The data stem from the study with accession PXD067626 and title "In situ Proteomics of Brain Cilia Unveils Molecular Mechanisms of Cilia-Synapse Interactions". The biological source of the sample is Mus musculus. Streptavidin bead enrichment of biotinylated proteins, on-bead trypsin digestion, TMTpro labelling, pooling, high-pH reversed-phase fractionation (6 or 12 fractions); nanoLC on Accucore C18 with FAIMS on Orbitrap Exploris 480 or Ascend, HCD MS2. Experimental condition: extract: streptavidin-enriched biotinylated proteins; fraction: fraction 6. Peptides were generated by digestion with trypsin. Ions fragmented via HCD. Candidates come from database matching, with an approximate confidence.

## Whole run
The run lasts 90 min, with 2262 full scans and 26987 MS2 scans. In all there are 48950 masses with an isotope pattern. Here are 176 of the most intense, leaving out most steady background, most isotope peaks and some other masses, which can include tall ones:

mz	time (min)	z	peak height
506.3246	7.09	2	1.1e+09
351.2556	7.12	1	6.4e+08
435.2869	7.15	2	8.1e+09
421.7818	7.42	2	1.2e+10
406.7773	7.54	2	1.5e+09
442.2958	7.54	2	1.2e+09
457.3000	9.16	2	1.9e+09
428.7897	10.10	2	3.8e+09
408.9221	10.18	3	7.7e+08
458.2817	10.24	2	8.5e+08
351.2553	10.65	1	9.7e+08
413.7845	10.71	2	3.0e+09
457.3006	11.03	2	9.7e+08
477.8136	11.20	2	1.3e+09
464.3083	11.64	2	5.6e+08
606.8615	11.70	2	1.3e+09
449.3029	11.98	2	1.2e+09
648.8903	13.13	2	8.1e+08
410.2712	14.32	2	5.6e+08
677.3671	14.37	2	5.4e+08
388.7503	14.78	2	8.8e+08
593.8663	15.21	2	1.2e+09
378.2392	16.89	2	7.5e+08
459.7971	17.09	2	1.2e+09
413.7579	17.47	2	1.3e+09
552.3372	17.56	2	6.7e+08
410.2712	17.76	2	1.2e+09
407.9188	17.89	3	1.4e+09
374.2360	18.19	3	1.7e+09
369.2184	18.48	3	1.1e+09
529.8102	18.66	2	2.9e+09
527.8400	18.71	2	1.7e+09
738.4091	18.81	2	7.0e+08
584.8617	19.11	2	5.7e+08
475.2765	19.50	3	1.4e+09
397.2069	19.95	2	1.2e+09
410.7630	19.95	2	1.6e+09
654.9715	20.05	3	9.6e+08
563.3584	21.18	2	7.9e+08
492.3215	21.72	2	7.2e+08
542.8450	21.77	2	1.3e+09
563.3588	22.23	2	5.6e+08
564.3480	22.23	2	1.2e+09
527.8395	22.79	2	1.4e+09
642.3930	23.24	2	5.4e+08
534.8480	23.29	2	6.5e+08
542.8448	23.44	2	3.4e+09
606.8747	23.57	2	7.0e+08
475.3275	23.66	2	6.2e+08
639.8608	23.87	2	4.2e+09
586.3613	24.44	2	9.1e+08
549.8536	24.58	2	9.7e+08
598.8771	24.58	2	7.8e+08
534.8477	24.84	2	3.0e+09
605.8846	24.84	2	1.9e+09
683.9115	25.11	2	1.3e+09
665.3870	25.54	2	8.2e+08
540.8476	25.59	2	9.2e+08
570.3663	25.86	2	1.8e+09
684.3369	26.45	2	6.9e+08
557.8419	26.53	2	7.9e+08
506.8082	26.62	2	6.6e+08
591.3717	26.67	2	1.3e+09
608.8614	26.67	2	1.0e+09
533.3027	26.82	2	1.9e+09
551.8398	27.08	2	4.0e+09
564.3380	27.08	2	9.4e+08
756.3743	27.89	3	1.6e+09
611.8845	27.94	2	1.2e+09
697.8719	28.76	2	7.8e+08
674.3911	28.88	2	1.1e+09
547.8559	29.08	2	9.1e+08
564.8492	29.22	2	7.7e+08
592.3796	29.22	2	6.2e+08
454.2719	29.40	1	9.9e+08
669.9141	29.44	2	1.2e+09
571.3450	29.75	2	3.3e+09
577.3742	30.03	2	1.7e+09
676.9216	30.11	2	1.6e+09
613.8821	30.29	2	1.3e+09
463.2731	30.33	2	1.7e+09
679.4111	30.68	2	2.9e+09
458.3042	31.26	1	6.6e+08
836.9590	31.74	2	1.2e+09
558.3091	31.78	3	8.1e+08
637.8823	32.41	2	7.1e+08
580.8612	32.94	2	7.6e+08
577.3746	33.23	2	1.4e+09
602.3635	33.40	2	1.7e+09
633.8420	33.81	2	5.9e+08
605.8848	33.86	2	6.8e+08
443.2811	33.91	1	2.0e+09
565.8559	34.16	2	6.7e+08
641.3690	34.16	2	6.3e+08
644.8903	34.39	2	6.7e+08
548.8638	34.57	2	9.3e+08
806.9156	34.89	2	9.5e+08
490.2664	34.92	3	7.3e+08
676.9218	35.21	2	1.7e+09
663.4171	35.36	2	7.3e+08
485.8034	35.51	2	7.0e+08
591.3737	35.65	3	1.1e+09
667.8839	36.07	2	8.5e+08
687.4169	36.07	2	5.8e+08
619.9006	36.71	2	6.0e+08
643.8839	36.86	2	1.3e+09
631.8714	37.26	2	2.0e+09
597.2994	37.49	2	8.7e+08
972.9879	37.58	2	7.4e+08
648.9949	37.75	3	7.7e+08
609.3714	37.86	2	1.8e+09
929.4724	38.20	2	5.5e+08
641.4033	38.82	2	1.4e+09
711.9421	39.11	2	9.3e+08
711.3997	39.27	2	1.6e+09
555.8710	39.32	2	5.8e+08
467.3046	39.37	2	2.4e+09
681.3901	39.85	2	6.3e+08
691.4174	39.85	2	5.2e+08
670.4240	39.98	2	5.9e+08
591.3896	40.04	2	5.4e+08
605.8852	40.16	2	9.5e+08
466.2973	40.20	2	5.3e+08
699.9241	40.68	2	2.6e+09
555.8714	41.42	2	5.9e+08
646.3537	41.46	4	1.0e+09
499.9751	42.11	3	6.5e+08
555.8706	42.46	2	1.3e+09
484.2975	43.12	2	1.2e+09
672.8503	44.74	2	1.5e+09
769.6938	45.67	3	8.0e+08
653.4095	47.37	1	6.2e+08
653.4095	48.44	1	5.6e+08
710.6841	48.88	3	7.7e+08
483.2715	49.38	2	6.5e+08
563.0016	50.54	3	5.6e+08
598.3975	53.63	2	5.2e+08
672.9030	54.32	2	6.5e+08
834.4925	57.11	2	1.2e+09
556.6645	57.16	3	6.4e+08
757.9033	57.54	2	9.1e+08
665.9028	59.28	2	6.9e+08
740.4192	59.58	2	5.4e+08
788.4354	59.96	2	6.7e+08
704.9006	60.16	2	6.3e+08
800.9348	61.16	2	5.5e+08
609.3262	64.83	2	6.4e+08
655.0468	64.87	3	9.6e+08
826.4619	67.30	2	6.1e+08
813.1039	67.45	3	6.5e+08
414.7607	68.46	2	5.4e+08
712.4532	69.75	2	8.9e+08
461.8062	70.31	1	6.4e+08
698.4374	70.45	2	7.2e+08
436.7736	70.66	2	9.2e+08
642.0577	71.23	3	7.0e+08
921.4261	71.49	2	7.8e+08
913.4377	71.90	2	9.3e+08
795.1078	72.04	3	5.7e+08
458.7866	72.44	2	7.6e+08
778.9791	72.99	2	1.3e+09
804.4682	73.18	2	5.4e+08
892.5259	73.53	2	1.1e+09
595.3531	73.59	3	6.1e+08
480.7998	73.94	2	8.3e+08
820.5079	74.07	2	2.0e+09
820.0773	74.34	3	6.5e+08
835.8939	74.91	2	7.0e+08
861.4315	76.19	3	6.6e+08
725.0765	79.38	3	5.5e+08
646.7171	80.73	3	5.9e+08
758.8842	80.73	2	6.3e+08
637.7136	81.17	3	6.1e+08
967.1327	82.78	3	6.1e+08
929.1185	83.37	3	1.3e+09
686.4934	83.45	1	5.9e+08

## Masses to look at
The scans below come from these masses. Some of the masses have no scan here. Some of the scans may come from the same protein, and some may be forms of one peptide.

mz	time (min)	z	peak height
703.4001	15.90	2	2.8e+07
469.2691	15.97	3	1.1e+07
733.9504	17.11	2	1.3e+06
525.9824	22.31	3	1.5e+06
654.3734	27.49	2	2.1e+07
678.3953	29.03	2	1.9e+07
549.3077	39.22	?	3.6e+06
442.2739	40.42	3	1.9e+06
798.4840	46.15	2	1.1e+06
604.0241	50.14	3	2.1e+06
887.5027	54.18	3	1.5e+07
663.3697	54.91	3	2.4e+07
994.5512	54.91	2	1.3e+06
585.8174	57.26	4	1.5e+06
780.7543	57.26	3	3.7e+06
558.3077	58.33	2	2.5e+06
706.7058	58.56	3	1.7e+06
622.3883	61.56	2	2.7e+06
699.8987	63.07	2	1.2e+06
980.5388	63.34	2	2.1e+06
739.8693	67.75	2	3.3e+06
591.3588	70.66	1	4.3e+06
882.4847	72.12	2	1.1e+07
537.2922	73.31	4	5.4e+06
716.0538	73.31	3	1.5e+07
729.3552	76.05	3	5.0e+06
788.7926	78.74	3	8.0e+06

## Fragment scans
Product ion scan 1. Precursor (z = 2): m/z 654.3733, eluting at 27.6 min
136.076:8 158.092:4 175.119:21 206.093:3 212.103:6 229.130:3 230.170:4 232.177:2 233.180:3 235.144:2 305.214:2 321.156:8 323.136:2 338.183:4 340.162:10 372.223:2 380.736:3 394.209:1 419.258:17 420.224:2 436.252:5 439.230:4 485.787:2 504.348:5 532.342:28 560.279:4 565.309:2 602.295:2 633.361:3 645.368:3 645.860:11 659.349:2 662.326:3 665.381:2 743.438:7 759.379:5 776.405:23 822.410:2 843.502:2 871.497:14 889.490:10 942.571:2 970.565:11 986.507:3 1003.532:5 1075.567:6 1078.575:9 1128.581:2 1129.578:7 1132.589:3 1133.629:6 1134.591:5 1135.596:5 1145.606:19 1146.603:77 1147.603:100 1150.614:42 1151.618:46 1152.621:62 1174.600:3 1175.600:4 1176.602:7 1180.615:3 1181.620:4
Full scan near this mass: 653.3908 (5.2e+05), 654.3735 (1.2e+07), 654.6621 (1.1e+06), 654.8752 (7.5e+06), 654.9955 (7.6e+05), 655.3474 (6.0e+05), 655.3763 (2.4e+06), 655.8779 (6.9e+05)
Fragment ions: 175.119 (y_1 +R), 338.183 (y_2 +Y), 565.309 (y_4 +QV), 776.405 (y_6 +PN), 889.490 (y_7 +L), 419.258 (b_1 +[TMTpro]-N), 532.342 (b_2 +L), 743.438 (b_4 +PN), 871.497 (b_5 +Q), 970.565 (b_6 +V), 1133.629 (b_7 +Y), 158.092 (y_1-NH3), 321.156 (y_2-NH3), 420.224 (y_3-NH3), 662.326 (y_5-NH3), 759.379 (y_6-NH3), 504.348 (a_2), 843.502 (a_5), 942.571 (a_6), 645.368 (parent-H2O^2+), 645.860 (parent-NH3^2+), 340.162 (internal-PNQ), 439.230 (internal-PNQV), 602.295 (internal-PNQVY), 136.076 (imm Y), 305.214 (whole tag)
Interpretation: [TMTpro]-NLPNQVYR [99%]
Source protein: Septin-7 (Septin7, O55131)

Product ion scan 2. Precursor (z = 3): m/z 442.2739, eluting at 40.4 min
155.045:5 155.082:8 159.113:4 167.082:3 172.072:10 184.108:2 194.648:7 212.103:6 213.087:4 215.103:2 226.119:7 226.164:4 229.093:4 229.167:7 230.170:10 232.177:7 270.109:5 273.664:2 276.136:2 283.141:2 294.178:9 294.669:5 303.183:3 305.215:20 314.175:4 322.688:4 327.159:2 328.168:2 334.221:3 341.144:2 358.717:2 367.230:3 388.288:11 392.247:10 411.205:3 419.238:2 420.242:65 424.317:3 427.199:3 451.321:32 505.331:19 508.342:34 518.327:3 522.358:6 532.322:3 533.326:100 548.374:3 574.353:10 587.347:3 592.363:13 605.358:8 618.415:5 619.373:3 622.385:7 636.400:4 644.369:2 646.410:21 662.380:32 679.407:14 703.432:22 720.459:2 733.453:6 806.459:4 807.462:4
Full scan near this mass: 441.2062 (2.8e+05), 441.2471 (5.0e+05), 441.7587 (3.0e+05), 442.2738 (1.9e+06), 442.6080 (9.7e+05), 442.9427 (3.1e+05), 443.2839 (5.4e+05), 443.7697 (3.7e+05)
Fragment ions: 451.321 (y_1 +K[TMTpro]), 226.164 (y_1^2+), 508.342 (y_2 +G), 622.385 (y_3 +N), 679.407 (y_4 +G), 420.242 (b_1 +[TMTpro]-D), 533.326 (b_2 +L), 646.410 (b_3 +L), 703.432 (b_4 +G), 605.358 (y_3-NH3), 303.183 (y_3-NH3^2+), 662.380 (y_4-NH3), 392.247 (a_1), 505.331 (a_2), 618.415 (a_3), 172.072 (internal-GN), 229.093 (internal-GNG), 305.215 (whole tag)
Interpretation: [TMTpro]-DLLGNGK[TMTpro] [98%]
Source protein: Glucose 1,6-bisphosphate synthase (Pgm2l1, Q8CAA7)

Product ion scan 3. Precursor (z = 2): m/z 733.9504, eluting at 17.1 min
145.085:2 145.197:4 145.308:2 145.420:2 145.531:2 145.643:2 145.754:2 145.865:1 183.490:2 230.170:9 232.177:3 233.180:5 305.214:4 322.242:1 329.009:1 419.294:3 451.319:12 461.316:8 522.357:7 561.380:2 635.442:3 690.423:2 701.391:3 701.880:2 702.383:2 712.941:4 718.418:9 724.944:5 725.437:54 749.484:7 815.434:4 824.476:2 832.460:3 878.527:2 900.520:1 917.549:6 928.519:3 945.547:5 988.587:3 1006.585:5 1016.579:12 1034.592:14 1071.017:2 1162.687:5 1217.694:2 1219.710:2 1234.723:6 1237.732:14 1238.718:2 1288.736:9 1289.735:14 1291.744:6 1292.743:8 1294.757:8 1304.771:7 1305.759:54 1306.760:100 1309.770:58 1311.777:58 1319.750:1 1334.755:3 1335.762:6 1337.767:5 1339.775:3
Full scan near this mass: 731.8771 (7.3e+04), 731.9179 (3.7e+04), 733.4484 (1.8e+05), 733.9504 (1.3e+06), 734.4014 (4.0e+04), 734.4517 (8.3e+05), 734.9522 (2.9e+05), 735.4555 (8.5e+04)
Fragment ions: 451.319 (y_1 +K[TMTpro]), 522.357 (y_2 +A), 635.442 (y_3 +I), 749.484 (y_4 +N), 878.527 (y_5 +E), 1006.585 (y_6 +Q), 461.316 (b_1 +[TMTpro]-R), 718.418 (b_3 +QE), 832.460 (b_4 +N), 945.547 (b_5 +I), 1016.579 (b_6 +A), 701.391 (b_3-NH3), 815.434 (b_4-NH3), 928.519 (b_5-NH3), 561.380 (a_2), 690.423 (a_3), 917.549 (a_5), 988.587 (a_6), 724.944 (parent-H2O^2+), 725.437 (parent-NH3^2+), 305.214 (whole tag)
Interpretation: [TMTpro]-RQENIAK[TMTpro] [99%]
Source protein: Small integral membrane protein 15 (Smim15, Q3UTD9)

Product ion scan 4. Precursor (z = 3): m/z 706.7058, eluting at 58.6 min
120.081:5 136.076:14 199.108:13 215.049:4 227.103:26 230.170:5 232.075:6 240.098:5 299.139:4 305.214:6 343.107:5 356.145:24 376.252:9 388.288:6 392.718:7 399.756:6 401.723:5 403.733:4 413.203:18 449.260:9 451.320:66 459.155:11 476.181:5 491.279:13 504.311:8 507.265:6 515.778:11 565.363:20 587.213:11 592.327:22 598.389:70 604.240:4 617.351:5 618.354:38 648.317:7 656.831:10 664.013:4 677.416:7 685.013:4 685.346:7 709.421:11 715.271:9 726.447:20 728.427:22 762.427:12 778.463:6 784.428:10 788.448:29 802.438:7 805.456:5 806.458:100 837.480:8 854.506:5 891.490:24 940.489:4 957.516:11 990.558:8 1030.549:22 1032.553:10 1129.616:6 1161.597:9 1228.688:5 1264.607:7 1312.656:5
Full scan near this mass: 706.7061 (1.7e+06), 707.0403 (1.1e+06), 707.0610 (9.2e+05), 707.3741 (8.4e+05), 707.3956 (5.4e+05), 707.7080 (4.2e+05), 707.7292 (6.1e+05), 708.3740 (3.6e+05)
Fragment ions: 451.320 (y_1 +K[TMTpro]), 598.389 (y_2 +F), 726.447 (y_3 +Q), 854.506 (y_4 +Q), 957.516 (y_5 +C), 1312.656 (y_8 +PEE), 656.831 (y_8^2+), 376.252 (b_1 +[TMTpro]-A), 491.279 (b_2 +D), 592.327 (b_3 +T), 806.458 (b_5 +LT), 1032.553 (b_7 +PE), 1161.597 (b_8 +E), 1264.607 (b_9 +C), 709.421 (y_3-NH3), 837.480 (y_4-NH3), 940.489 (y_5-NH3), 648.317 (y_8-NH3^2+), 788.448 (b_5-H2O), 778.463 (a_5), 199.108 (internal-TP), 227.103 (internal-PE), 232.075 (internal-CQ), 356.145 (internal-PEE), 459.155 (internal-PEEC), 587.213 (internal-PEECQ), 715.271 (internal-PEECQQ), 120.081 (imm F), 305.214 (whole tag)
Interpretation: [TMTpro]-ADTLTPEECQQFK[TMTpro] [99%]
Source protein: Septin-7 (Septin7, O55131)

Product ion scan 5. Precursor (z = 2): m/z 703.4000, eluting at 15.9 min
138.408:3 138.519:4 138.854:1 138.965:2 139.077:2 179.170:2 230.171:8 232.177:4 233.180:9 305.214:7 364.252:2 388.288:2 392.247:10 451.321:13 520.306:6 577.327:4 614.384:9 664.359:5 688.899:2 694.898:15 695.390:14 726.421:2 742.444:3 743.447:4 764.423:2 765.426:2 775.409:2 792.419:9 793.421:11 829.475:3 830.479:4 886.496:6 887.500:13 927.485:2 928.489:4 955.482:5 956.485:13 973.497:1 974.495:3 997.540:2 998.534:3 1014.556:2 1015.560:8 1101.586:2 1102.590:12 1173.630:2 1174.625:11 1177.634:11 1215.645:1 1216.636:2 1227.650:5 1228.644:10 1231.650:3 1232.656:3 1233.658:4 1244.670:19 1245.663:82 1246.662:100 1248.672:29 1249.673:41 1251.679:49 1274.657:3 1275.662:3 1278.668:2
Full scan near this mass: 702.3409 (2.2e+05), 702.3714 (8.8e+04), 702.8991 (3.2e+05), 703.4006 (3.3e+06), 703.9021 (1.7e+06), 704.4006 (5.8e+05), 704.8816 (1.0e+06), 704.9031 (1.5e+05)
Fragment ions: 451.321 (y_1 +K[TMTpro]), 742.444 (y_3 +YQ), 829.475 (y_4 +S), 886.496 (y_5 +G), 1014.556 (y_6 +Q), 392.247 (b_1 +[TMTpro]-S), 520.306 (b_2 +Q), 577.327 (b_3 +G), 664.359 (b_4 +S), 955.482 (b_6 +YQ), 364.252 (a_1), 927.485 (a_6), 305.214 (whole tag)
Interpretation: [TMTpro]-SQGSYQK[TMTpro] [50%] or [TMTpro]-SQGSQYK[TMTpro] [40%]
Source protein: SH3 domain-binding protein 1 (Sh3bp1, A2A5V2), if the peptide is right

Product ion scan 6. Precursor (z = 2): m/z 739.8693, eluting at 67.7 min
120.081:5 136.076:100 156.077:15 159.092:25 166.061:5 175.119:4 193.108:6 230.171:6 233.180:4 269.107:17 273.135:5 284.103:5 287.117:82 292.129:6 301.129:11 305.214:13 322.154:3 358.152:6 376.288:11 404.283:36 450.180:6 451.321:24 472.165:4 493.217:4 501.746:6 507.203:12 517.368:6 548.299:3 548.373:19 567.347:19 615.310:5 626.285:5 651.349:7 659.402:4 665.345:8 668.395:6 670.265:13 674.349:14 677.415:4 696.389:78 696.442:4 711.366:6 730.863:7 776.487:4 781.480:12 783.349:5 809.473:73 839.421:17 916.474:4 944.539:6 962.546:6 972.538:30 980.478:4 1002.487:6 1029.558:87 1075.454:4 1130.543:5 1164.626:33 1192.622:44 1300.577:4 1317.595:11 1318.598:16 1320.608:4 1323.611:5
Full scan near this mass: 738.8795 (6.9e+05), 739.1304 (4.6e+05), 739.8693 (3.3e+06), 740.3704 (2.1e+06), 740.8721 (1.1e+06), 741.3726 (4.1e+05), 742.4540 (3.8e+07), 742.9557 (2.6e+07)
Fragment ions: 287.117 (y_2 +HM), 450.180 (y_3 +Y), 507.203 (y_4 +G), 670.265 (y_5 +Y), 783.349 (y_6 +I), 1075.454 (y_8 +YE), 404.283 (b_1 +[TMTpro]-V), 567.347 (b_2 +Y), 696.389 (b_3 +E), 809.473 (b_4 +I), 972.538 (b_5 +Y), 1029.558 (b_6 +G), 1192.622 (b_7 +Y), 665.345 (b_8^2+ +H), 269.107 (y_2-H2O), 376.288 (a_1), 668.395 (a_3), 781.480 (a_4), 944.539 (a_5), 1164.626 (a_7), 730.863 (parent-H2O^2+), 273.135 (internal-YH-CO), 301.129 (internal-YH), 358.152 (internal-GYH), 136.076 (imm Y), 305.214 (whole tag)
Interpretation: [TMTpro]-VYEIYGYHM [99%]
Source protein: Glucose 1,6-bisphosphate synthase (Pgm2l1, Q8CAA7)

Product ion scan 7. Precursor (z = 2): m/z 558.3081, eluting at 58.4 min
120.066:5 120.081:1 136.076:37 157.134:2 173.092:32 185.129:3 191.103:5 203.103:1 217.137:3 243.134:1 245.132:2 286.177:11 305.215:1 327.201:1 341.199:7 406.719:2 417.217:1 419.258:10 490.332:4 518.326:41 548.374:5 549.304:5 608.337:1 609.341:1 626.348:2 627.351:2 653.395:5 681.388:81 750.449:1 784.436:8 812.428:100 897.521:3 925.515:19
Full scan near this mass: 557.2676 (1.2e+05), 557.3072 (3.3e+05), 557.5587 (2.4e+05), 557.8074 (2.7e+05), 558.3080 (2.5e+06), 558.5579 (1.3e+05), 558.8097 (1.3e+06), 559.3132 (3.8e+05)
Fragment ions: 120.066 (y_1 +T), 191.103 (y_2 +A), 419.258 (b_1 +[TMTpro]-N), 518.326 (b_2 +V), 681.388 (b_3 +Y), 812.428 (b_4 +M), 925.515 (b_5 +L), 173.092 (y_2-H2O), 286.177 (y_3-H2O), 417.217 (y_4-H2O), 490.332 (a_2), 653.395 (a_3), 784.436 (a_4), 897.521 (a_5), 549.304 (parent-H2O^2+), 157.134 (internal-LA-CO), 185.129 (internal-LA), 217.137 (internal-ML-CO), 245.132 (internal-ML), 136.076 (imm Y), 305.215 (whole tag)
Interpretation: [TMTpro]-NVYMLAT [99%]
Source protein: Glucose 1,6-bisphosphate synthase (Pgm2l1, Q8CAA7)

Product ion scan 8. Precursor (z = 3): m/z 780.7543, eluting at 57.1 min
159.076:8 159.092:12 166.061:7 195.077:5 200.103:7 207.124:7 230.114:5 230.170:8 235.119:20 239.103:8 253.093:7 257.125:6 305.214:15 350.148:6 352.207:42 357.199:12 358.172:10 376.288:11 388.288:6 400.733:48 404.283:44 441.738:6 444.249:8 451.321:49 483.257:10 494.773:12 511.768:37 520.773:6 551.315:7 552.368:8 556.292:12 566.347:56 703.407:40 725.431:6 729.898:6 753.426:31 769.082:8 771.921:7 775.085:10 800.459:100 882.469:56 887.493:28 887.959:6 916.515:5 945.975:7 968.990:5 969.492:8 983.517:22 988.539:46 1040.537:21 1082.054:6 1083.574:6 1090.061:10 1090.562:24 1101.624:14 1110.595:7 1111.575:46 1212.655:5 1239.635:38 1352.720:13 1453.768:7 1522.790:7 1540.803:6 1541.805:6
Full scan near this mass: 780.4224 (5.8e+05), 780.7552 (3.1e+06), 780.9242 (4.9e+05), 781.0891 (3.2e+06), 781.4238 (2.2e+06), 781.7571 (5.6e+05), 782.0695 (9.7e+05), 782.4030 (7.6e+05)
Fragment ions: 451.321 (y_1 +K[TMTpro]), 566.347 (y_2 +D), 703.407 (y_3 +H), 352.207 (y_3^2+), 800.459 (y_4 +P), 400.733 (y_4^2+), 887.493 (y_5 +S), 444.249 (y_5^2+), 988.539 (y_6 +T), 494.773 (y_6^2+), 1101.624 (y_7 +I), 551.315 (y_7^2+), 729.898 (y_11^2+), 968.990 (y_14^2+ +YWE), 404.283 (b_1 +[TMTpro]-V), 753.426 (b_3 +YW), 882.469 (b_4 +E), 983.517 (b_5 +T), 1040.537 (b_6 +G), 1111.575 (b_7 +A), 1239.635 (b_8 +Q), 1352.720 (b_9 +I), 1453.768 (b_10 +T), 1540.803 (b_11 +S), 887.959 (b_13^2+ +PH), 1212.655 (y_8-NH3), 1522.790 (b_11-H2O), 376.288 (a_1), 725.431 (a_3), 1083.574 (a_7), 775.085 (parent-NH3^3+), 159.076 (internal-TG), 200.103 (internal-AQ), 207.124 (internal-PH-CO), 230.114 (internal-TGA), 235.119 (internal-PH), 253.093 (internal-HD), 257.125 (internal-GAQ), 350.148 (internal-YW), 358.172 (internal-TGAQ), 159.092 (imm W), 305.214 (whole tag), 969.492 (y_14^2+ iso1), 1541.805 (b_11 iso1)
Interpretation: [TMTpro]-VYWETGAQITSPHDK[TMTpro] [99%]
Source protein: Glucose 1,6-bisphosphate synthase (Pgm2l1, Q8CAA7)

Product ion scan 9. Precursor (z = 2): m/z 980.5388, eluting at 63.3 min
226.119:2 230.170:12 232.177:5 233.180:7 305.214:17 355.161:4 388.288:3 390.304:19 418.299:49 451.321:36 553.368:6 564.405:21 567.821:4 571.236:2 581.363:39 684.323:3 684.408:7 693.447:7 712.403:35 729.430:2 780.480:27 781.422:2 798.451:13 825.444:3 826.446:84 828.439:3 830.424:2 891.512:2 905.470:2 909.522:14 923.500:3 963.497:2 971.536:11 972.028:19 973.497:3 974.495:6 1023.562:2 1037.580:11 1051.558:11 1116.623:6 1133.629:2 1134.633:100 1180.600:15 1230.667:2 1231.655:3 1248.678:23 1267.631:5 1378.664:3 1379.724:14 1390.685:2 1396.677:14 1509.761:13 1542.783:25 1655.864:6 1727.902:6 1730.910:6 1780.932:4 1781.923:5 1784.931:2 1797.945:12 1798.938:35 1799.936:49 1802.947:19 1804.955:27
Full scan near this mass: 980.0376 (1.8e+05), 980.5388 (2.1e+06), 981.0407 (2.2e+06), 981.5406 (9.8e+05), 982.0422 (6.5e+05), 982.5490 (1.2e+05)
Fragment ions: 451.321 (y_1 +K[TMTpro]), 564.405 (y_2 +L), 693.447 (y_3 +E), 780.480 (y_4 +S), 909.522 (y_5 +E), 1037.580 (y_7 +GA), 1134.633 (y_8 +P), 567.821 (y_8^2+), 1248.678 (y_9 +N), 1379.724 (y_10 +M), 1542.783 (y_11 +Y), 418.299 (b_1 +[TMTpro]-L), 581.363 (b_2 +Y), 712.403 (b_3 +M), 826.446 (b_4 +N), 923.500 (b_5 +P), 1051.558 (b_7 +GA), 1180.600 (b_8 +E), 1267.631 (b_9 +S), 1396.677 (b_10 +E), 1509.761 (b_11 +L), 891.512 (y_5-H2O), 1116.623 (y_8-H2O), 1230.667 (y_9-H2O), 1231.655 (y_9-NH3), 963.497 (b_6-NH3), 1378.664 (b_10-H2O), 390.304 (a_1), 553.368 (a_2), 684.408 (a_3), 798.451 (a_4), 1023.562 (a_7), 971.536 (parent-H2O^2+), 972.028 (parent-NH3^2+), 226.119 (internal-PGA), 355.161 (internal-PGAE), 571.236 (internal-PGAESE), 305.214 (whole tag)
Interpretation: [TMTpro]-LYMNPGAESELK[TMTpro] [99%]
Source protein: Intermembrane lipid transfer protein VPS13C (Vps13c, Q8BX70)

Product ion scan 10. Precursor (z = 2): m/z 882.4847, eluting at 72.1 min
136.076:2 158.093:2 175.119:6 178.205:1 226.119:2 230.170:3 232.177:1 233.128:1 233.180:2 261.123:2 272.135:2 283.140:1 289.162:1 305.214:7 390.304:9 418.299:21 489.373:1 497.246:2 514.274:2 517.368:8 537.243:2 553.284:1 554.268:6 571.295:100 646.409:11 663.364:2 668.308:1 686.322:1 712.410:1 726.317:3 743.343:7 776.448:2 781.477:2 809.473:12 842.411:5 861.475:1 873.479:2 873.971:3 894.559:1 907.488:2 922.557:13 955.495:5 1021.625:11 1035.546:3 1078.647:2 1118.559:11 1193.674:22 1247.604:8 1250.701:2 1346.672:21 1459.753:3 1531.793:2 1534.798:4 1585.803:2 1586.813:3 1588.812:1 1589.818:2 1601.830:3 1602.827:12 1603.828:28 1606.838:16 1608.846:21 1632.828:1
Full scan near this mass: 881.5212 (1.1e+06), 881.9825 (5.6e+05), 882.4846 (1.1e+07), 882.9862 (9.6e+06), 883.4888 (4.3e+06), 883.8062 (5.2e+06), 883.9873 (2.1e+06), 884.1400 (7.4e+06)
Fragment ions: 175.119 (y_1 +R), 289.162 (y_2 +N), 514.274 (y_4 +PQ), 571.295 (y_5 +G), 686.322 (y_6 +D), 743.343 (y_7 +G), 842.411 (y_8 +V), 955.495 (y_9 +L), 1118.559 (y_10 +Y), 1247.604 (y_11 +E), 1346.672 (y_12 +V), 418.299 (b_1 +[TMTpro]-I), 517.368 (b_2 +V), 646.409 (b_3 +E), 809.473 (b_4 +Y), 922.557 (b_5 +L), 1021.625 (b_6 +V), 1078.647 (b_7 +G), 1193.674 (b_8 +D), 1250.701 (b_9 +G), 158.093 (y_1-NH3), 272.135 (y_2-NH3), 497.246 (y_4-NH3), 554.268 (y_5-NH3), 668.308 (y_6-H2O), 726.317 (y_7-NH3), 390.304 (a_1), 489.373 (a_2), 781.477 (a_4), 894.559 (a_5), 873.479 (parent-H2O^2+), 873.971 (parent-NH3^2+), 226.119 (internal-PQ), 283.140 (internal-GPQ), 136.076 (imm Y), 305.214 (whole tag)
Interpretation: [TMTpro]-IVEYLVGDGPQNR [99%]
Source protein: Endoplasmic reticulum junction formation protein lunapark (Lnpk, Q7TQ95)

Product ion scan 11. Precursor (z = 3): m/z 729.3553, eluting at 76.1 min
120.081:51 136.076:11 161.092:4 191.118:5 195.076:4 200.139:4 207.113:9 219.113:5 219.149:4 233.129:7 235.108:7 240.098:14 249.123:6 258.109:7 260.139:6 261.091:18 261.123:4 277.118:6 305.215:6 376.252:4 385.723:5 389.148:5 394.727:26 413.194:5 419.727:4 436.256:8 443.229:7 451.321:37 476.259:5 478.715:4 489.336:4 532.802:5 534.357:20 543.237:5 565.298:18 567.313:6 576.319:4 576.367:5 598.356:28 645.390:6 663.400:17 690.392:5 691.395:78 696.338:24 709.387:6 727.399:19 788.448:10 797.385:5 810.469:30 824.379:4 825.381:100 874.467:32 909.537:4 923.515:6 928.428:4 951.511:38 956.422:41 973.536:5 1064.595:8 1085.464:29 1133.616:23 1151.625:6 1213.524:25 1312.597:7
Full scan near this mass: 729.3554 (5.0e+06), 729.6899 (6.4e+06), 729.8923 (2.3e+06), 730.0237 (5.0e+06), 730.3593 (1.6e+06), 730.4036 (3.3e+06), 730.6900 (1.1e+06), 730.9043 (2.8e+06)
Fragment ions: 451.321 (y_1 +K[TMTpro]), 598.356 (y_2 +M[Oxidation]), 727.399 (y_3 +E), 874.467 (y_4 +F), 973.536 (y_5 +V), 436.256 (b_1 +[TMTpro]-M), 565.298 (b_2 +E), 696.338 (b_3 +M), 825.381 (b_4 +E), 956.422 (b_5 +M), 1085.464 (b_6 +E), 1213.524 (b_7 +Q), 1312.597 (b_8 +V), 534.357 (y_2-CH4SO), 663.400 (y_3-CH4SO), 709.387 (y_3-H2O), 810.469 (y_4-CH4SO), 909.537 (y_5-CH4SO), 797.385 (a_4), 928.428 (a_5), 240.098 (internal-EQ-H2O), 249.123 (internal-FE-CO), 258.109 (internal-EQ), 261.091 (internal-EM), 277.118 (internal-FE), 389.148 (internal-MEQ), 120.081 (imm F), 305.215 (whole tag)
Interpretation: [TMTpro]-MEMEMEQVFEM[Oxidation]K[TMTpro] [99%]
Source protein: Septin-7 (Septin7, O55131)

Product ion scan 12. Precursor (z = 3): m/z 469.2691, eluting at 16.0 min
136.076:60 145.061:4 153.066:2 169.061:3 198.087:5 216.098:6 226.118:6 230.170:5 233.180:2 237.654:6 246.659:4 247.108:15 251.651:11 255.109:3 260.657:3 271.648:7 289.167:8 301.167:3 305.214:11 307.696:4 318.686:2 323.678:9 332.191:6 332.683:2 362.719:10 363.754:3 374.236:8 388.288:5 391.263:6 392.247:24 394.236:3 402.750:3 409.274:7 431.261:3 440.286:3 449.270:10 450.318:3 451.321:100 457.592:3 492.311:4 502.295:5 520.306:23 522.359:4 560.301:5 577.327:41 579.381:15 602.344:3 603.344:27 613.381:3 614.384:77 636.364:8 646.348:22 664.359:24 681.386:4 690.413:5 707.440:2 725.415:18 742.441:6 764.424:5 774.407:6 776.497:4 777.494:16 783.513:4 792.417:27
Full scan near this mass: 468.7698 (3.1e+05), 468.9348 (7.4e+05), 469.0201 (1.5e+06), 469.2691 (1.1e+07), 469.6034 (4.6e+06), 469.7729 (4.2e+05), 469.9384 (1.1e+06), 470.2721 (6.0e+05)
Fragment ions: 451.321 (y_1 +K[TMTpro]), 579.381 (y_2 +Q), 742.441 (y_3 +Y), 392.247 (b_1 +[TMTpro]-S), 520.306 (b_2 +Q), 577.327 (b_3 +G), 664.359 (b_4 +S), 725.415 (y_3-NH3), 502.295 (b_2-H2O), 560.301 (b_3-NH3), 646.348 (b_4-H2O), 492.311 (a_2), 636.364 (a_4), 145.061 (internal-GS), 136.076 (imm Y), 305.214 (whole tag)
Interpretation: [TMTpro]-SQGSYQK[TMTpro] [99%]
Source protein: SH3 domain-binding protein 1 (Sh3bp1, A2A5V2)

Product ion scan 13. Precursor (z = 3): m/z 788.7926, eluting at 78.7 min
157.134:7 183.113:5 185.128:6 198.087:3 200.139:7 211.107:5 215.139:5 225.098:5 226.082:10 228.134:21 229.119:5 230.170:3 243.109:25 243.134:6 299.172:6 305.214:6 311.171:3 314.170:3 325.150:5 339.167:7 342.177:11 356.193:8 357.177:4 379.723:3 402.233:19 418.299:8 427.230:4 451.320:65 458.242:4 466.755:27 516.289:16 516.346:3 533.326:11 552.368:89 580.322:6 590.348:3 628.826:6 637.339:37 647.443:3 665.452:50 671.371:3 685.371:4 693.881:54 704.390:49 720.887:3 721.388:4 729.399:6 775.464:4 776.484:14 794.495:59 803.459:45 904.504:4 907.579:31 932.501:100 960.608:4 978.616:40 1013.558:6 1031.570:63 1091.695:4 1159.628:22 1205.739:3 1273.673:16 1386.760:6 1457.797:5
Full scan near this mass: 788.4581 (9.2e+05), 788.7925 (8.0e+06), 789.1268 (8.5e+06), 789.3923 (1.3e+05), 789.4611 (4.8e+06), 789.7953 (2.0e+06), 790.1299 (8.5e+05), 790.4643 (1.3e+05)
Fragment ions: 451.320 (y_1 +K[TMTpro]), 552.368 (y_2 +T), 665.452 (y_3 +L), 794.495 (y_4 +E), 907.579 (y_5 +I), 978.616 (y_6 +A), 1091.695 (y_7 +I), 1205.739 (y_8 +N), 418.299 (b_1 +[TMTpro]-L), 533.326 (b_2 +D), 590.348 (b_3 +G), 704.390 (b_4 +N), 803.459 (b_5 +V), 932.501 (b_6 +E), 1031.570 (b_7 +V), 1159.628 (b_8 +Q), 1273.673 (b_9 +N), 1386.760 (b_10 +I), 1457.797 (b_11 +A), 647.443 (y_3-H2O), 776.484 (y_4-H2O), 960.608 (y_6-H2O), 1013.558 (b_7-H2O), 775.464 (a_5), 904.504 (a_6), 157.134 (internal-IA-CO), 185.128 (internal-IA), 200.139 (internal-VQ-CO), 211.107 (internal-VE-H2O), 215.139 (internal-LT), 228.134 (internal-VQ), 229.119 (internal-VE), 243.109 (internal-QN), 243.134 (internal-IE), 299.172 (internal-NIA), 314.170 (internal-AIE), 339.167 (internal-EVQ-H2O), 342.177 (internal-VQN), 356.193 (internal-QNI), 357.177 (internal-EVQ), 427.230 (internal-QNIA), 305.214 (whole tag)
Interpretation: [TMTpro]-LDGNVEVQNIAIELTK[TMTpro] [99%]
Source protein: Intermembrane lipid transfer protein VPS13C (Vps13c, Q8BX70)

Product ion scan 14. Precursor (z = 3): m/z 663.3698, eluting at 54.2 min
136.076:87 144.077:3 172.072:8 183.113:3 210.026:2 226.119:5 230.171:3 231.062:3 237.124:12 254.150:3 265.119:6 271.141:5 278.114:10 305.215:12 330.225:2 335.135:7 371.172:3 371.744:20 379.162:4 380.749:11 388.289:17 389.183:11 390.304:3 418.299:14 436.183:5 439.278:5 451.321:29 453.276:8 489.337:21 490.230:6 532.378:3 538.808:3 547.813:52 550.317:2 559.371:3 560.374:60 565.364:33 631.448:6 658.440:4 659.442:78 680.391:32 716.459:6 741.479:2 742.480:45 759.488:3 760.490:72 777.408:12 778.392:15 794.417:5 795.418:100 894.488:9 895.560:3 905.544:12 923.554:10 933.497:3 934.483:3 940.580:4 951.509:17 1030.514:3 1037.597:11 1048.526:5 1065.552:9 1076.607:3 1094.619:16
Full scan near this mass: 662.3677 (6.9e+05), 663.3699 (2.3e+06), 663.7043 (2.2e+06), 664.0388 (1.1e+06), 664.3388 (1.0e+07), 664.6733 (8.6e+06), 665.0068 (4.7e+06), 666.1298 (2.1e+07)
Fragment ions: 451.321 (y_1 +K[TMTpro]), 565.364 (y_2 +N), 680.391 (y_3 +N[Deamidated]), 795.418 (y_4 +D), 894.488 (y_5 +V), 951.509 (y_6 +G), 1065.552 (y_7 +N), 418.299 (b_1 +[TMTpro]-L), 489.337 (b_2 +A), 560.374 (b_3 +A), 659.442 (b_4 +V), 760.490 (b_5 +T), 923.554 (b_6 +Y), 1037.597 (b_7 +N), 1094.619 (b_8 +G), 777.408 (y_4-H2O), 778.392 (y_4-NH3), 933.497 (y_6-H2O), 934.483 (y_6-NH3), 1048.526 (y_7-NH3), 742.480 (b_5-H2O), 905.544 (b_6-H2O), 1076.607 (b_8-H2O), 390.304 (a_1), 532.378 (a_3), 631.448 (a_4), 895.560 (a_6), 144.077 (internal-NG-CO), 172.072 (internal-NG), 231.062 (internal-DN[Deamidated]), 237.124 (internal-TY-CO), 265.119 (internal-TY), 271.141 (internal-NGV), 278.114 (internal-YN), 335.135 (internal-YNG), 379.162 (internal-TYN), 436.183 (internal-TYNG), 136.076 (imm Y), 305.215 (whole tag)
Interpretation: [TMTpro]-LAAVTYNGVDN[Deamidated]NK[TMTpro] [95%]
Source protein: Septin-7 (Septin7, O55131)

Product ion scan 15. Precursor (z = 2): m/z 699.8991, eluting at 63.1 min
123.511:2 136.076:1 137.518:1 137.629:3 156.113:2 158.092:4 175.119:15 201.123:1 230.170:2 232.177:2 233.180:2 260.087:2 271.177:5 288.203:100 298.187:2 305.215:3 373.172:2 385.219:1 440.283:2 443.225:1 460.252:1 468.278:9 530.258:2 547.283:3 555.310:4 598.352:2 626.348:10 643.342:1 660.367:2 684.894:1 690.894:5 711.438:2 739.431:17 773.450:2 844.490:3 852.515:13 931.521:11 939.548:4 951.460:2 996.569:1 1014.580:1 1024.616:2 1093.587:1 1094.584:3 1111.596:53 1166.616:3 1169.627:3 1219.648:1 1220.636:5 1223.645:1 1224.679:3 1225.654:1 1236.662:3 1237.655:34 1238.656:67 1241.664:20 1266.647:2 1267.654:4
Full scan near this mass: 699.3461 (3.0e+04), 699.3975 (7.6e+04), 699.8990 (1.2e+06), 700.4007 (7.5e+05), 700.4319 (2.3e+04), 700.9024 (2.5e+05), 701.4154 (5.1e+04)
Fragment ions: 175.119 (y_1 +R), 288.203 (y_2 +L), 460.252 (y_4 +GD), 547.283 (y_5 +S), 660.367 (y_6 +L), 773.450 (y_7 +L), 844.490 (y_8 +A), 931.521 (y_9 +S), 468.278 (b_1 +[TMTpro]-Y), 555.310 (b_2 +S), 626.348 (b_3 +A), 739.431 (b_4 +L), 852.515 (b_5 +L), 939.548 (b_6 +S), 996.569 (b_7 +G), 1111.596 (b_8 +D), 1224.679 (b_9 +L), 158.092 (y_1-NH3), 271.177 (y_2-NH3), 385.219 (y_3-H2O), 443.225 (y_4-NH3), 530.258 (y_5-NH3), 643.342 (y_6-NH3), 1093.587 (b_8-H2O), 440.283 (a_1), 598.352 (a_3), 711.438 (a_4), 690.894 (parent-H2O^2+), 201.123 (internal-LS), 260.087 (internal-SGD), 373.172 (internal-LSGD), 136.076 (imm Y), 305.215 (whole tag)
Interpretation: [TMTpro]-YSALLSGDLR [99%]
Source protein: Long-chain fatty acid transport protein 3 (Slc27a3, O88561)

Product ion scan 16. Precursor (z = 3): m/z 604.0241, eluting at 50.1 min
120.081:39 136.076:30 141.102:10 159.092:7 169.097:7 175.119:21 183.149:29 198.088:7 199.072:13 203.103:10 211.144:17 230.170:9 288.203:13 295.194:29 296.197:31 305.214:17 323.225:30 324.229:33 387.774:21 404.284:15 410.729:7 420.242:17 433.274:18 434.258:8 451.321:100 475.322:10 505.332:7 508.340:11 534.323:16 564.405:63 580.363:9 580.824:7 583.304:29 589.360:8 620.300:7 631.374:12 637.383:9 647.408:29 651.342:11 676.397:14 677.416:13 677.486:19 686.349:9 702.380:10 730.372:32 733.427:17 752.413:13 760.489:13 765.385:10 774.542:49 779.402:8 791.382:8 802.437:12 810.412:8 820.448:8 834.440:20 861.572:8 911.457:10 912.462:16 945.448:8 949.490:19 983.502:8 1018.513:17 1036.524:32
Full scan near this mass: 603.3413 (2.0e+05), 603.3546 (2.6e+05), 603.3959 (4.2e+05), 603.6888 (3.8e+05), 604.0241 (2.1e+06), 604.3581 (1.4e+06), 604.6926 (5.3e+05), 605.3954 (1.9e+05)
Fragment ions: 451.321 (y_1 +K[TMTpro]), 564.405 (y_2 +L), 677.486 (y_3 +L), 774.542 (y_4 +P), 387.774 (y_4^2+), 861.572 (y_5 +S), 404.284 (b_1 +[TMTpro]-V), 475.322 (b_2 +A), 589.360 (b_4 +GG), 676.397 (b_5 +S), 820.448 (b_7 +GS), 949.490 (b_8 +E), 1036.524 (b_9 +S), 802.437 (b_7-H2O), 1018.513 (b_9-H2O), 324.229 (internal-PLL), 305.214 (whole tag)
Interpretation: [TMTpro]-VAGGSGSESPLLK[TMTpro] [99%]
Source protein: Phosphatidylserine synthase 2 (Ptdss2, Q9Z1X2)

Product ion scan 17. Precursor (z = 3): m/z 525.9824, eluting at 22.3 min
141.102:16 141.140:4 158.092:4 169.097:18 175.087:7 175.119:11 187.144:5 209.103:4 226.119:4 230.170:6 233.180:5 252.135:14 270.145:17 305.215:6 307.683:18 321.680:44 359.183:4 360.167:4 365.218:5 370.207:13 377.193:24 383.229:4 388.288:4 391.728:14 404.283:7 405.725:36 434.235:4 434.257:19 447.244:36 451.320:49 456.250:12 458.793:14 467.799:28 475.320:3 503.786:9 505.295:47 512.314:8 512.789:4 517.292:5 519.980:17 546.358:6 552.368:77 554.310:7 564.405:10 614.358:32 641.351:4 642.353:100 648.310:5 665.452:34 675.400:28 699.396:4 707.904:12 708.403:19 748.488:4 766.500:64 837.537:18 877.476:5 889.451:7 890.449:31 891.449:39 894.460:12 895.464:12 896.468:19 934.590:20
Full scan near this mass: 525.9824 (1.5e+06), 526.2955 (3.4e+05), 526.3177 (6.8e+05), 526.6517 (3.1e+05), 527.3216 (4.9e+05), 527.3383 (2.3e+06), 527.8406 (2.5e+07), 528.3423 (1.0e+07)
Fragment ions: 451.320 (y_1 +K[TMTpro]), 552.368 (y_2 +T), 665.452 (y_3 +L), 766.500 (y_4 +T), 837.537 (y_5 +A), 934.590 (y_6 +P), 467.799 (y_6^2+), 434.257 (b_1 +[TMTpro]-E), 505.295 (b_2 +A), 642.353 (b_3 +H), 321.680 (b_3^2+), 370.207 (b_4^2+ +P), 405.725 (b_5^2+ +A), 456.250 (b_6^2+ +T), 512.789 (b_7^2+ +L), 748.488 (y_4-H2O), 458.793 (y_6-H2O^2+), 447.244 (b_6-H2O^2+), 503.786 (b_7-H2O^2+), 554.310 (b_8-H2O^2+), 614.358 (a_3), 519.980 (parent-H2O^3+), 141.102 (internal-PA-CO), 169.097 (internal-PA), 209.103 (internal-AH), 252.135 (internal-PAT-H2O), 270.145 (internal-PAT), 377.193 (internal-AHPA), 383.229 (internal-PATL), 305.215 (whole tag)
Interpretation: [TMTpro]-EAHPATLTK[TMTpro] [99%]
Source protein: Small G protein signaling modulator 2 (Sgsm2, Q80U12)

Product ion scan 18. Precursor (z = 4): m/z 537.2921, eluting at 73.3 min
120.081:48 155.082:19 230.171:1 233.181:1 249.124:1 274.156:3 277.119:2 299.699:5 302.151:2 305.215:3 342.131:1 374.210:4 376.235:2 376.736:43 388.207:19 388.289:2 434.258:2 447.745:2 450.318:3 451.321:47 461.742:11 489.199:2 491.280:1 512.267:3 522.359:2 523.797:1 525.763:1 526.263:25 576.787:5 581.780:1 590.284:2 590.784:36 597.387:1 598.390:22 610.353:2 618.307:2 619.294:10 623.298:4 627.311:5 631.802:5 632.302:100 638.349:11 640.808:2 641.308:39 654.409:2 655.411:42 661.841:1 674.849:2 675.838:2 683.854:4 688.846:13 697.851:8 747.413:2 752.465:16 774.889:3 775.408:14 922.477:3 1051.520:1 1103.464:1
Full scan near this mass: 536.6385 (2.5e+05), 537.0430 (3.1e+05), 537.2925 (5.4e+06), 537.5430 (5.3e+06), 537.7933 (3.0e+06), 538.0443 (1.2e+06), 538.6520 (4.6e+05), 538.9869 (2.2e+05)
Fragment ions: 451.321 (y_1 +K[TMTpro]), 598.390 (y_2 +F), 299.699 (y_2^2+), 655.411 (y_3 +G), 752.465 (y_4 +P), 376.736 (y_4^2+), 434.258 (b_1 +[TMTpro]-E), 491.280 (b_2 +G), 638.349 (b_3 +F), 775.408 (b_4 +H), 388.207 (b_4^2+), 922.477 (b_5 +F), 461.742 (b_5^2+), 1051.520 (b_6 +E), 526.263 (b_6^2+), 590.784 (b_7^2+ +E), 641.308 (b_8^2+ +T), 697.851 (b_9^2+ +L), 774.889 (b_11^2+ +PG), 581.780 (b_7-H2O^2+), 632.302 (b_8-H2O^2+), 688.846 (b_9-H2O^2+), 610.353 (a_3), 747.413 (a_4), 155.082 (internal-PG), 249.124 (internal-FE-CO), 277.119 (internal-FE), 302.151 (internal-PGF), 120.081 (imm F), 305.215 (whole tag)
Interpretation: [TMTpro]-EGFHFEETLPGFK[TMTpro] [99%]
Source protein: Glucose 1,6-bisphosphate synthase (Pgm2l1, Q8CAA7)

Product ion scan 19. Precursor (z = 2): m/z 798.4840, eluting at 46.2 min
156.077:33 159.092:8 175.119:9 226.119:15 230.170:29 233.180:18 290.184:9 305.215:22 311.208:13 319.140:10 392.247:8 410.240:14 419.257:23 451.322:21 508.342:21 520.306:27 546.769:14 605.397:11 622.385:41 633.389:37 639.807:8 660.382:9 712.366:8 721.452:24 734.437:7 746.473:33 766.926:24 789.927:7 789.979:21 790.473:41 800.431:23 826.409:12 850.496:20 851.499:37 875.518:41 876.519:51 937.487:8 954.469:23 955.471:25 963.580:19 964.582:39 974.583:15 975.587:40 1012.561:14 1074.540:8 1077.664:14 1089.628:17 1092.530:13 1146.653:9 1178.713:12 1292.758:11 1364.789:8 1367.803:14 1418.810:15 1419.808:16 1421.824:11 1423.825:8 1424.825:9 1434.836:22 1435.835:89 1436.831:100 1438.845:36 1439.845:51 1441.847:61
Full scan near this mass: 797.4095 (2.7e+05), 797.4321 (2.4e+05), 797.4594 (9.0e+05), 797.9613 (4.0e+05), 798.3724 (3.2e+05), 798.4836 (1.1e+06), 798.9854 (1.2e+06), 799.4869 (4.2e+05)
Fragment ions: 451.322 (y_1 +K[TMTpro]), 508.342 (y_2 +G), 622.385 (y_3 +N), 721.452 (y_4 +V), 850.496 (y_5 +E), 963.580 (y_6 +I), 419.257 (b_1 +[TMTpro]-N), 520.306 (b_2 +T), 633.389 (b_3 +I), 746.473 (b_4 +I), 875.518 (b_5 +E), 974.583 (b_6 +V), 605.397 (a_3), 789.979 (parent-NH3^2+), 305.215 (whole tag)
Interpretation: [TMTpro]-NTIIEVNGK[TMTpro] [99%]
Source protein: Septin-7 (Septin7, O55131)

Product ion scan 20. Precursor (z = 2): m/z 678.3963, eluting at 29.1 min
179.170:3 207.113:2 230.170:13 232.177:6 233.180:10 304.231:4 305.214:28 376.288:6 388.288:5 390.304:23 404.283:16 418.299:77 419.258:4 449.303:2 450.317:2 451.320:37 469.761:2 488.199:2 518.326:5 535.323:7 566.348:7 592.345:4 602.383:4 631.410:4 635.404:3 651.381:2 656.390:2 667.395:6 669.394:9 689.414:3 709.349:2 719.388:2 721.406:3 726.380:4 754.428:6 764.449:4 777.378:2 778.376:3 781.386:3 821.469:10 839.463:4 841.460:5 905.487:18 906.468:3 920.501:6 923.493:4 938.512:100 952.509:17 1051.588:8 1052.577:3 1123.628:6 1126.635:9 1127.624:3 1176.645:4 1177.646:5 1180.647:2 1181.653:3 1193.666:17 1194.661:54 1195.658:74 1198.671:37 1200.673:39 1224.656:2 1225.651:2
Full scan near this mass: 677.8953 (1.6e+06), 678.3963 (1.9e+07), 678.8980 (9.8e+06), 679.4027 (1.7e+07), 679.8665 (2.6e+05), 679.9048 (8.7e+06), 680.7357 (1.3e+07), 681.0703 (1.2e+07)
Fragment ions: 451.320 (y_1 +K[TMTpro]), 764.449 (y_4 +SPE), 821.469 (y_5 +G), 952.509 (y_6 +M), 404.283 (b_1 +[TMTpro]-V), 535.323 (b_2 +M), 592.345 (b_3 +G), 376.288 (a_1), 669.394 (parent-H2O^2+), 305.214 (whole tag)
Interpretation: [TMTpro]-VMGSPEK[TMTpro] [85%] or another sequence or form [15%]
Source protein: Intermembrane lipid transfer protein VPS13C (Vps13c, Q8BX70)

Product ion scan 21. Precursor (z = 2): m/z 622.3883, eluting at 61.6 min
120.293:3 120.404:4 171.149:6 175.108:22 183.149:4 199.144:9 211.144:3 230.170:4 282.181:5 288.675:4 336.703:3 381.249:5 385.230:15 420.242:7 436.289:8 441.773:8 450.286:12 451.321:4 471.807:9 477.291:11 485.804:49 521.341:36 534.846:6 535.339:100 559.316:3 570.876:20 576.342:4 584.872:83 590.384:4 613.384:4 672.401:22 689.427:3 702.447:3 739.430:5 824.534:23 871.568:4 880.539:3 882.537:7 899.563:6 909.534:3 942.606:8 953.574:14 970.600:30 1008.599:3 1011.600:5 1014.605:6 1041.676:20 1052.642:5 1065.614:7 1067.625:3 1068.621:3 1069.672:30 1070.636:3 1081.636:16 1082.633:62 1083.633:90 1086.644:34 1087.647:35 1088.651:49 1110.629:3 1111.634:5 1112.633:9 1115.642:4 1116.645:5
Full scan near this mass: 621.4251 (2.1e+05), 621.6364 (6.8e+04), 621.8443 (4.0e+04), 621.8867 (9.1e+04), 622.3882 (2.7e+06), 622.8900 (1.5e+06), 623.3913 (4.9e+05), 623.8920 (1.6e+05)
Fragment ions: 175.108 (y_2 +VG), 824.534 (y_8), 420.242 (b_1 +[TMTpro]-D), 576.342 (b_2 +R), 689.427 (b_3 +L), 899.563 (b_5 +PL), 450.286 (b_5^2+), 970.600 (b_6 +A), 485.804 (b_6^2+), 1069.672 (b_7 +V), 535.339 (b_7^2+), 584.872 (b_8^2+ +V), 559.316 (b_2-NH3), 672.401 (b_3-NH3), 385.230 (b_4-NH3^2+), 882.537 (b_5-NH3), 441.773 (b_5-NH3^2+), 953.574 (b_6-NH3), 477.291 (b_6-NH3^2+), 1052.642 (b_7-NH3), 871.568 (a_5), 942.606 (a_6), 1041.676 (a_7), 613.384 (parent-H2O^2+), 171.149 (internal-VV-CO), 183.149 (internal-LP-CO), 199.144 (internal-VV), 211.144 (internal-LP), 282.181 (internal-PLA), 381.249 (internal-PLAV)
Interpretation: [TMTpro]-DRLPLAVVG [99%]
Source protein: Septin-7 (Septin7, O55131)

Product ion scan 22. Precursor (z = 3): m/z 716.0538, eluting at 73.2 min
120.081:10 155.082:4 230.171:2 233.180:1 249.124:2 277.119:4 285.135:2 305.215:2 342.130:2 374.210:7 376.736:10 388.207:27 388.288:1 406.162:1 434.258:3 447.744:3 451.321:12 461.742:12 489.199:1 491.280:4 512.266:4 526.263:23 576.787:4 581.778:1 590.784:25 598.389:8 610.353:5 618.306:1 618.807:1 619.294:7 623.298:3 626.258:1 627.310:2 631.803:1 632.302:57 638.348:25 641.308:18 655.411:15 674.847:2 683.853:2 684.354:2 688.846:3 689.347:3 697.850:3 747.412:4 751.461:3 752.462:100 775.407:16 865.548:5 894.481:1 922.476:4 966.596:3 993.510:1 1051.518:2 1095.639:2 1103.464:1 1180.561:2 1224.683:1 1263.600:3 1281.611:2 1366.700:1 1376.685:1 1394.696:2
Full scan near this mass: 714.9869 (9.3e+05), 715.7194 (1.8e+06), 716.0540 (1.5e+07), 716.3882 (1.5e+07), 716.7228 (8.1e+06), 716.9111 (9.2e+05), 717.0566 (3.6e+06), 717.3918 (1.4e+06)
The same neutral mass as scan 18, in a different charge state and at about the same time. Shared peaks include that scan's b_7^2+, b_8^2+, b_9^2+, y_1, y_2, y_3, y_4 and y_4^2+.
Fragment ions: 451.321 (y_1 +K[TMTpro]), 598.389 (y_2 +F), 655.411 (y_3 +G), 752.462 (y_4 +P), 376.736 (y_4^2+), 865.548 (y_5 +L), 966.596 (y_6 +T), 1095.639 (y_7 +E), 1224.683 (y_8 +E), 434.258 (b_1 +[TMTpro]-E), 491.280 (b_2 +G), 638.348 (b_3 +F), 775.407 (b_4 +H), 388.207 (b_4^2+), 922.476 (b_5 +F), 461.742 (b_5^2+), 1051.518 (b_6 +E), 526.263 (b_6^2+), 1180.561 (b_7 +E), 590.784 (b_7^2+), 1281.611 (b_8 +T), 641.308 (b_8^2+), 1394.696 (b_9 +L), 697.850 (b_9^2+), 581.778 (b_7-H2O^2+), 1263.600 (b_8-H2O), 632.302 (b_8-H2O^2+), 1376.685 (b_9-H2O), 688.846 (b_9-H2O^2+), 610.353 (a_3), 747.412 (a_4), 894.481 (a_5), 1366.700 (a_9), 155.082 (internal-PG), 249.124 (internal-FE-CO), 277.119 (internal-FE), 285.135 (internal-FH), 406.162 (internal-FEE), 120.081 (imm F), 305.215 (whole tag), 689.347 (b_9-H2O^2+ iso1)
Interpretation: [TMTpro]-EGFHFEETLPGFK[TMTpro] [99%]
Source protein: Glucose 1,6-bisphosphate synthase (Pgm2l1, Q8CAA7)

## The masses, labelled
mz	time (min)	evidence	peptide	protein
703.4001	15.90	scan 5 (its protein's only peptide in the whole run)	[TMTpro]-SQGSYQK[TMTpro] (uncertain)	Sh3bp1, if the peptide is right (rests on one peptide)
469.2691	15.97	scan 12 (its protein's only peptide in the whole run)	[TMTpro]-SQGSYQK[TMTpro]	Sh3bp1 (rests on one peptide)
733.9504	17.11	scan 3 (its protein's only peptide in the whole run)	[TMTpro]-RQENIAK[TMTpro]	Smim15 (rests on one peptide)
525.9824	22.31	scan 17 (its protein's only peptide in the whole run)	[TMTpro]-EAHPATLTK[TMTpro]	Sgsm2 (rests on one peptide)
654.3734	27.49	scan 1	[TMTpro]-NLPNQVYR	Septin7
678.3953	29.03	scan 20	[TMTpro]-VMGSPEK[TMTpro]	Vps13c
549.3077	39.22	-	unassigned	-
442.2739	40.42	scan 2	[TMTpro]-DLLGNGK[TMTpro]	Pgm2l1
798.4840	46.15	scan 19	[TMTpro]-NTIIEVNGK[TMTpro]	Septin7
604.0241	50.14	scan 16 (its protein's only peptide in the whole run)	[TMTpro]-VAGGSGSESPLLK[TMTpro]	Ptdss2 (rests on one peptide)
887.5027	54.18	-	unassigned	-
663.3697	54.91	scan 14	[TMTpro]-LAAVTYNGVDN[Deamidated]NK[TMTpro]	Septin7
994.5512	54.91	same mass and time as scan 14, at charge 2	[TMTpro]-LAAVTYNGVDN[Deamidated]NK[TMTpro]	Septin7
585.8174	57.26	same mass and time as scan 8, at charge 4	[TMTpro]-VYWETGAQITSPHDK[TMTpro]	Pgm2l1
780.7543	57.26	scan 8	[TMTpro]-VYWETGAQITSPHDK[TMTpro]	Pgm2l1
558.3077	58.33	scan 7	[TMTpro]-NVYMLAT	Pgm2l1
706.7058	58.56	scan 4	[TMTpro]-ADTLTPEECQQFK[TMTpro]	Septin7
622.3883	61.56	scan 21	[TMTpro]-DRLPLAVVG	Septin7
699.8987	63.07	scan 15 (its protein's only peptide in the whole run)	[TMTpro]-YSALLSGDLR	Slc27a3 (rests on one peptide)
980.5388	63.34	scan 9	[TMTpro]-LYMNPGAESELK[TMTpro]	Vps13c
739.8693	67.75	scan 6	[TMTpro]-VYEIYGYHM	Pgm2l1
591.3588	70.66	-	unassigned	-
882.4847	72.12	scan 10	[TMTpro]-IVEYLVGDGPQNR	Lnpk
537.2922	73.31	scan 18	[TMTpro]-EGFHFEETLPGFK[TMTpro]	Pgm2l1
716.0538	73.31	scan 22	[TMTpro]-EGFHFEETLPGFK[TMTpro]	Pgm2l1
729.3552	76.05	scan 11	[TMTpro]-MEMEMEQVFEM[Oxidation]K[TMTpro]	Septin7
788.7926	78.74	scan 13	[TMTpro]-LDGNVEVQNIAIELTK[TMTpro]	Vps13c

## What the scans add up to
- Scans 1, 4, 11, 14, 19 and 21: 6 peptides of Septin-7 (Septin7, O55131). These scans cover residues 34-41, 195-207, 241-249, 251-259, 313-325 and 352-363 of its 436 residues.
- Scans 2, 6, 7, 8, 18 and 22: 5 peptides of Glucose 1,6-bisphosphate synthase (Pgm2l1, Q8CAA7). These scans cover residues 186-200, 380-386, 400-412, 420-426 and 477-485 of its 621 residues.
- Scans 9, 13 and 20: 3 peptides of Intermembrane lipid transfer protein VPS13C (Vps13c, Q8BX70). These scans cover residues 305-316, 320-335 and 2439-2445 of its 3748 residues.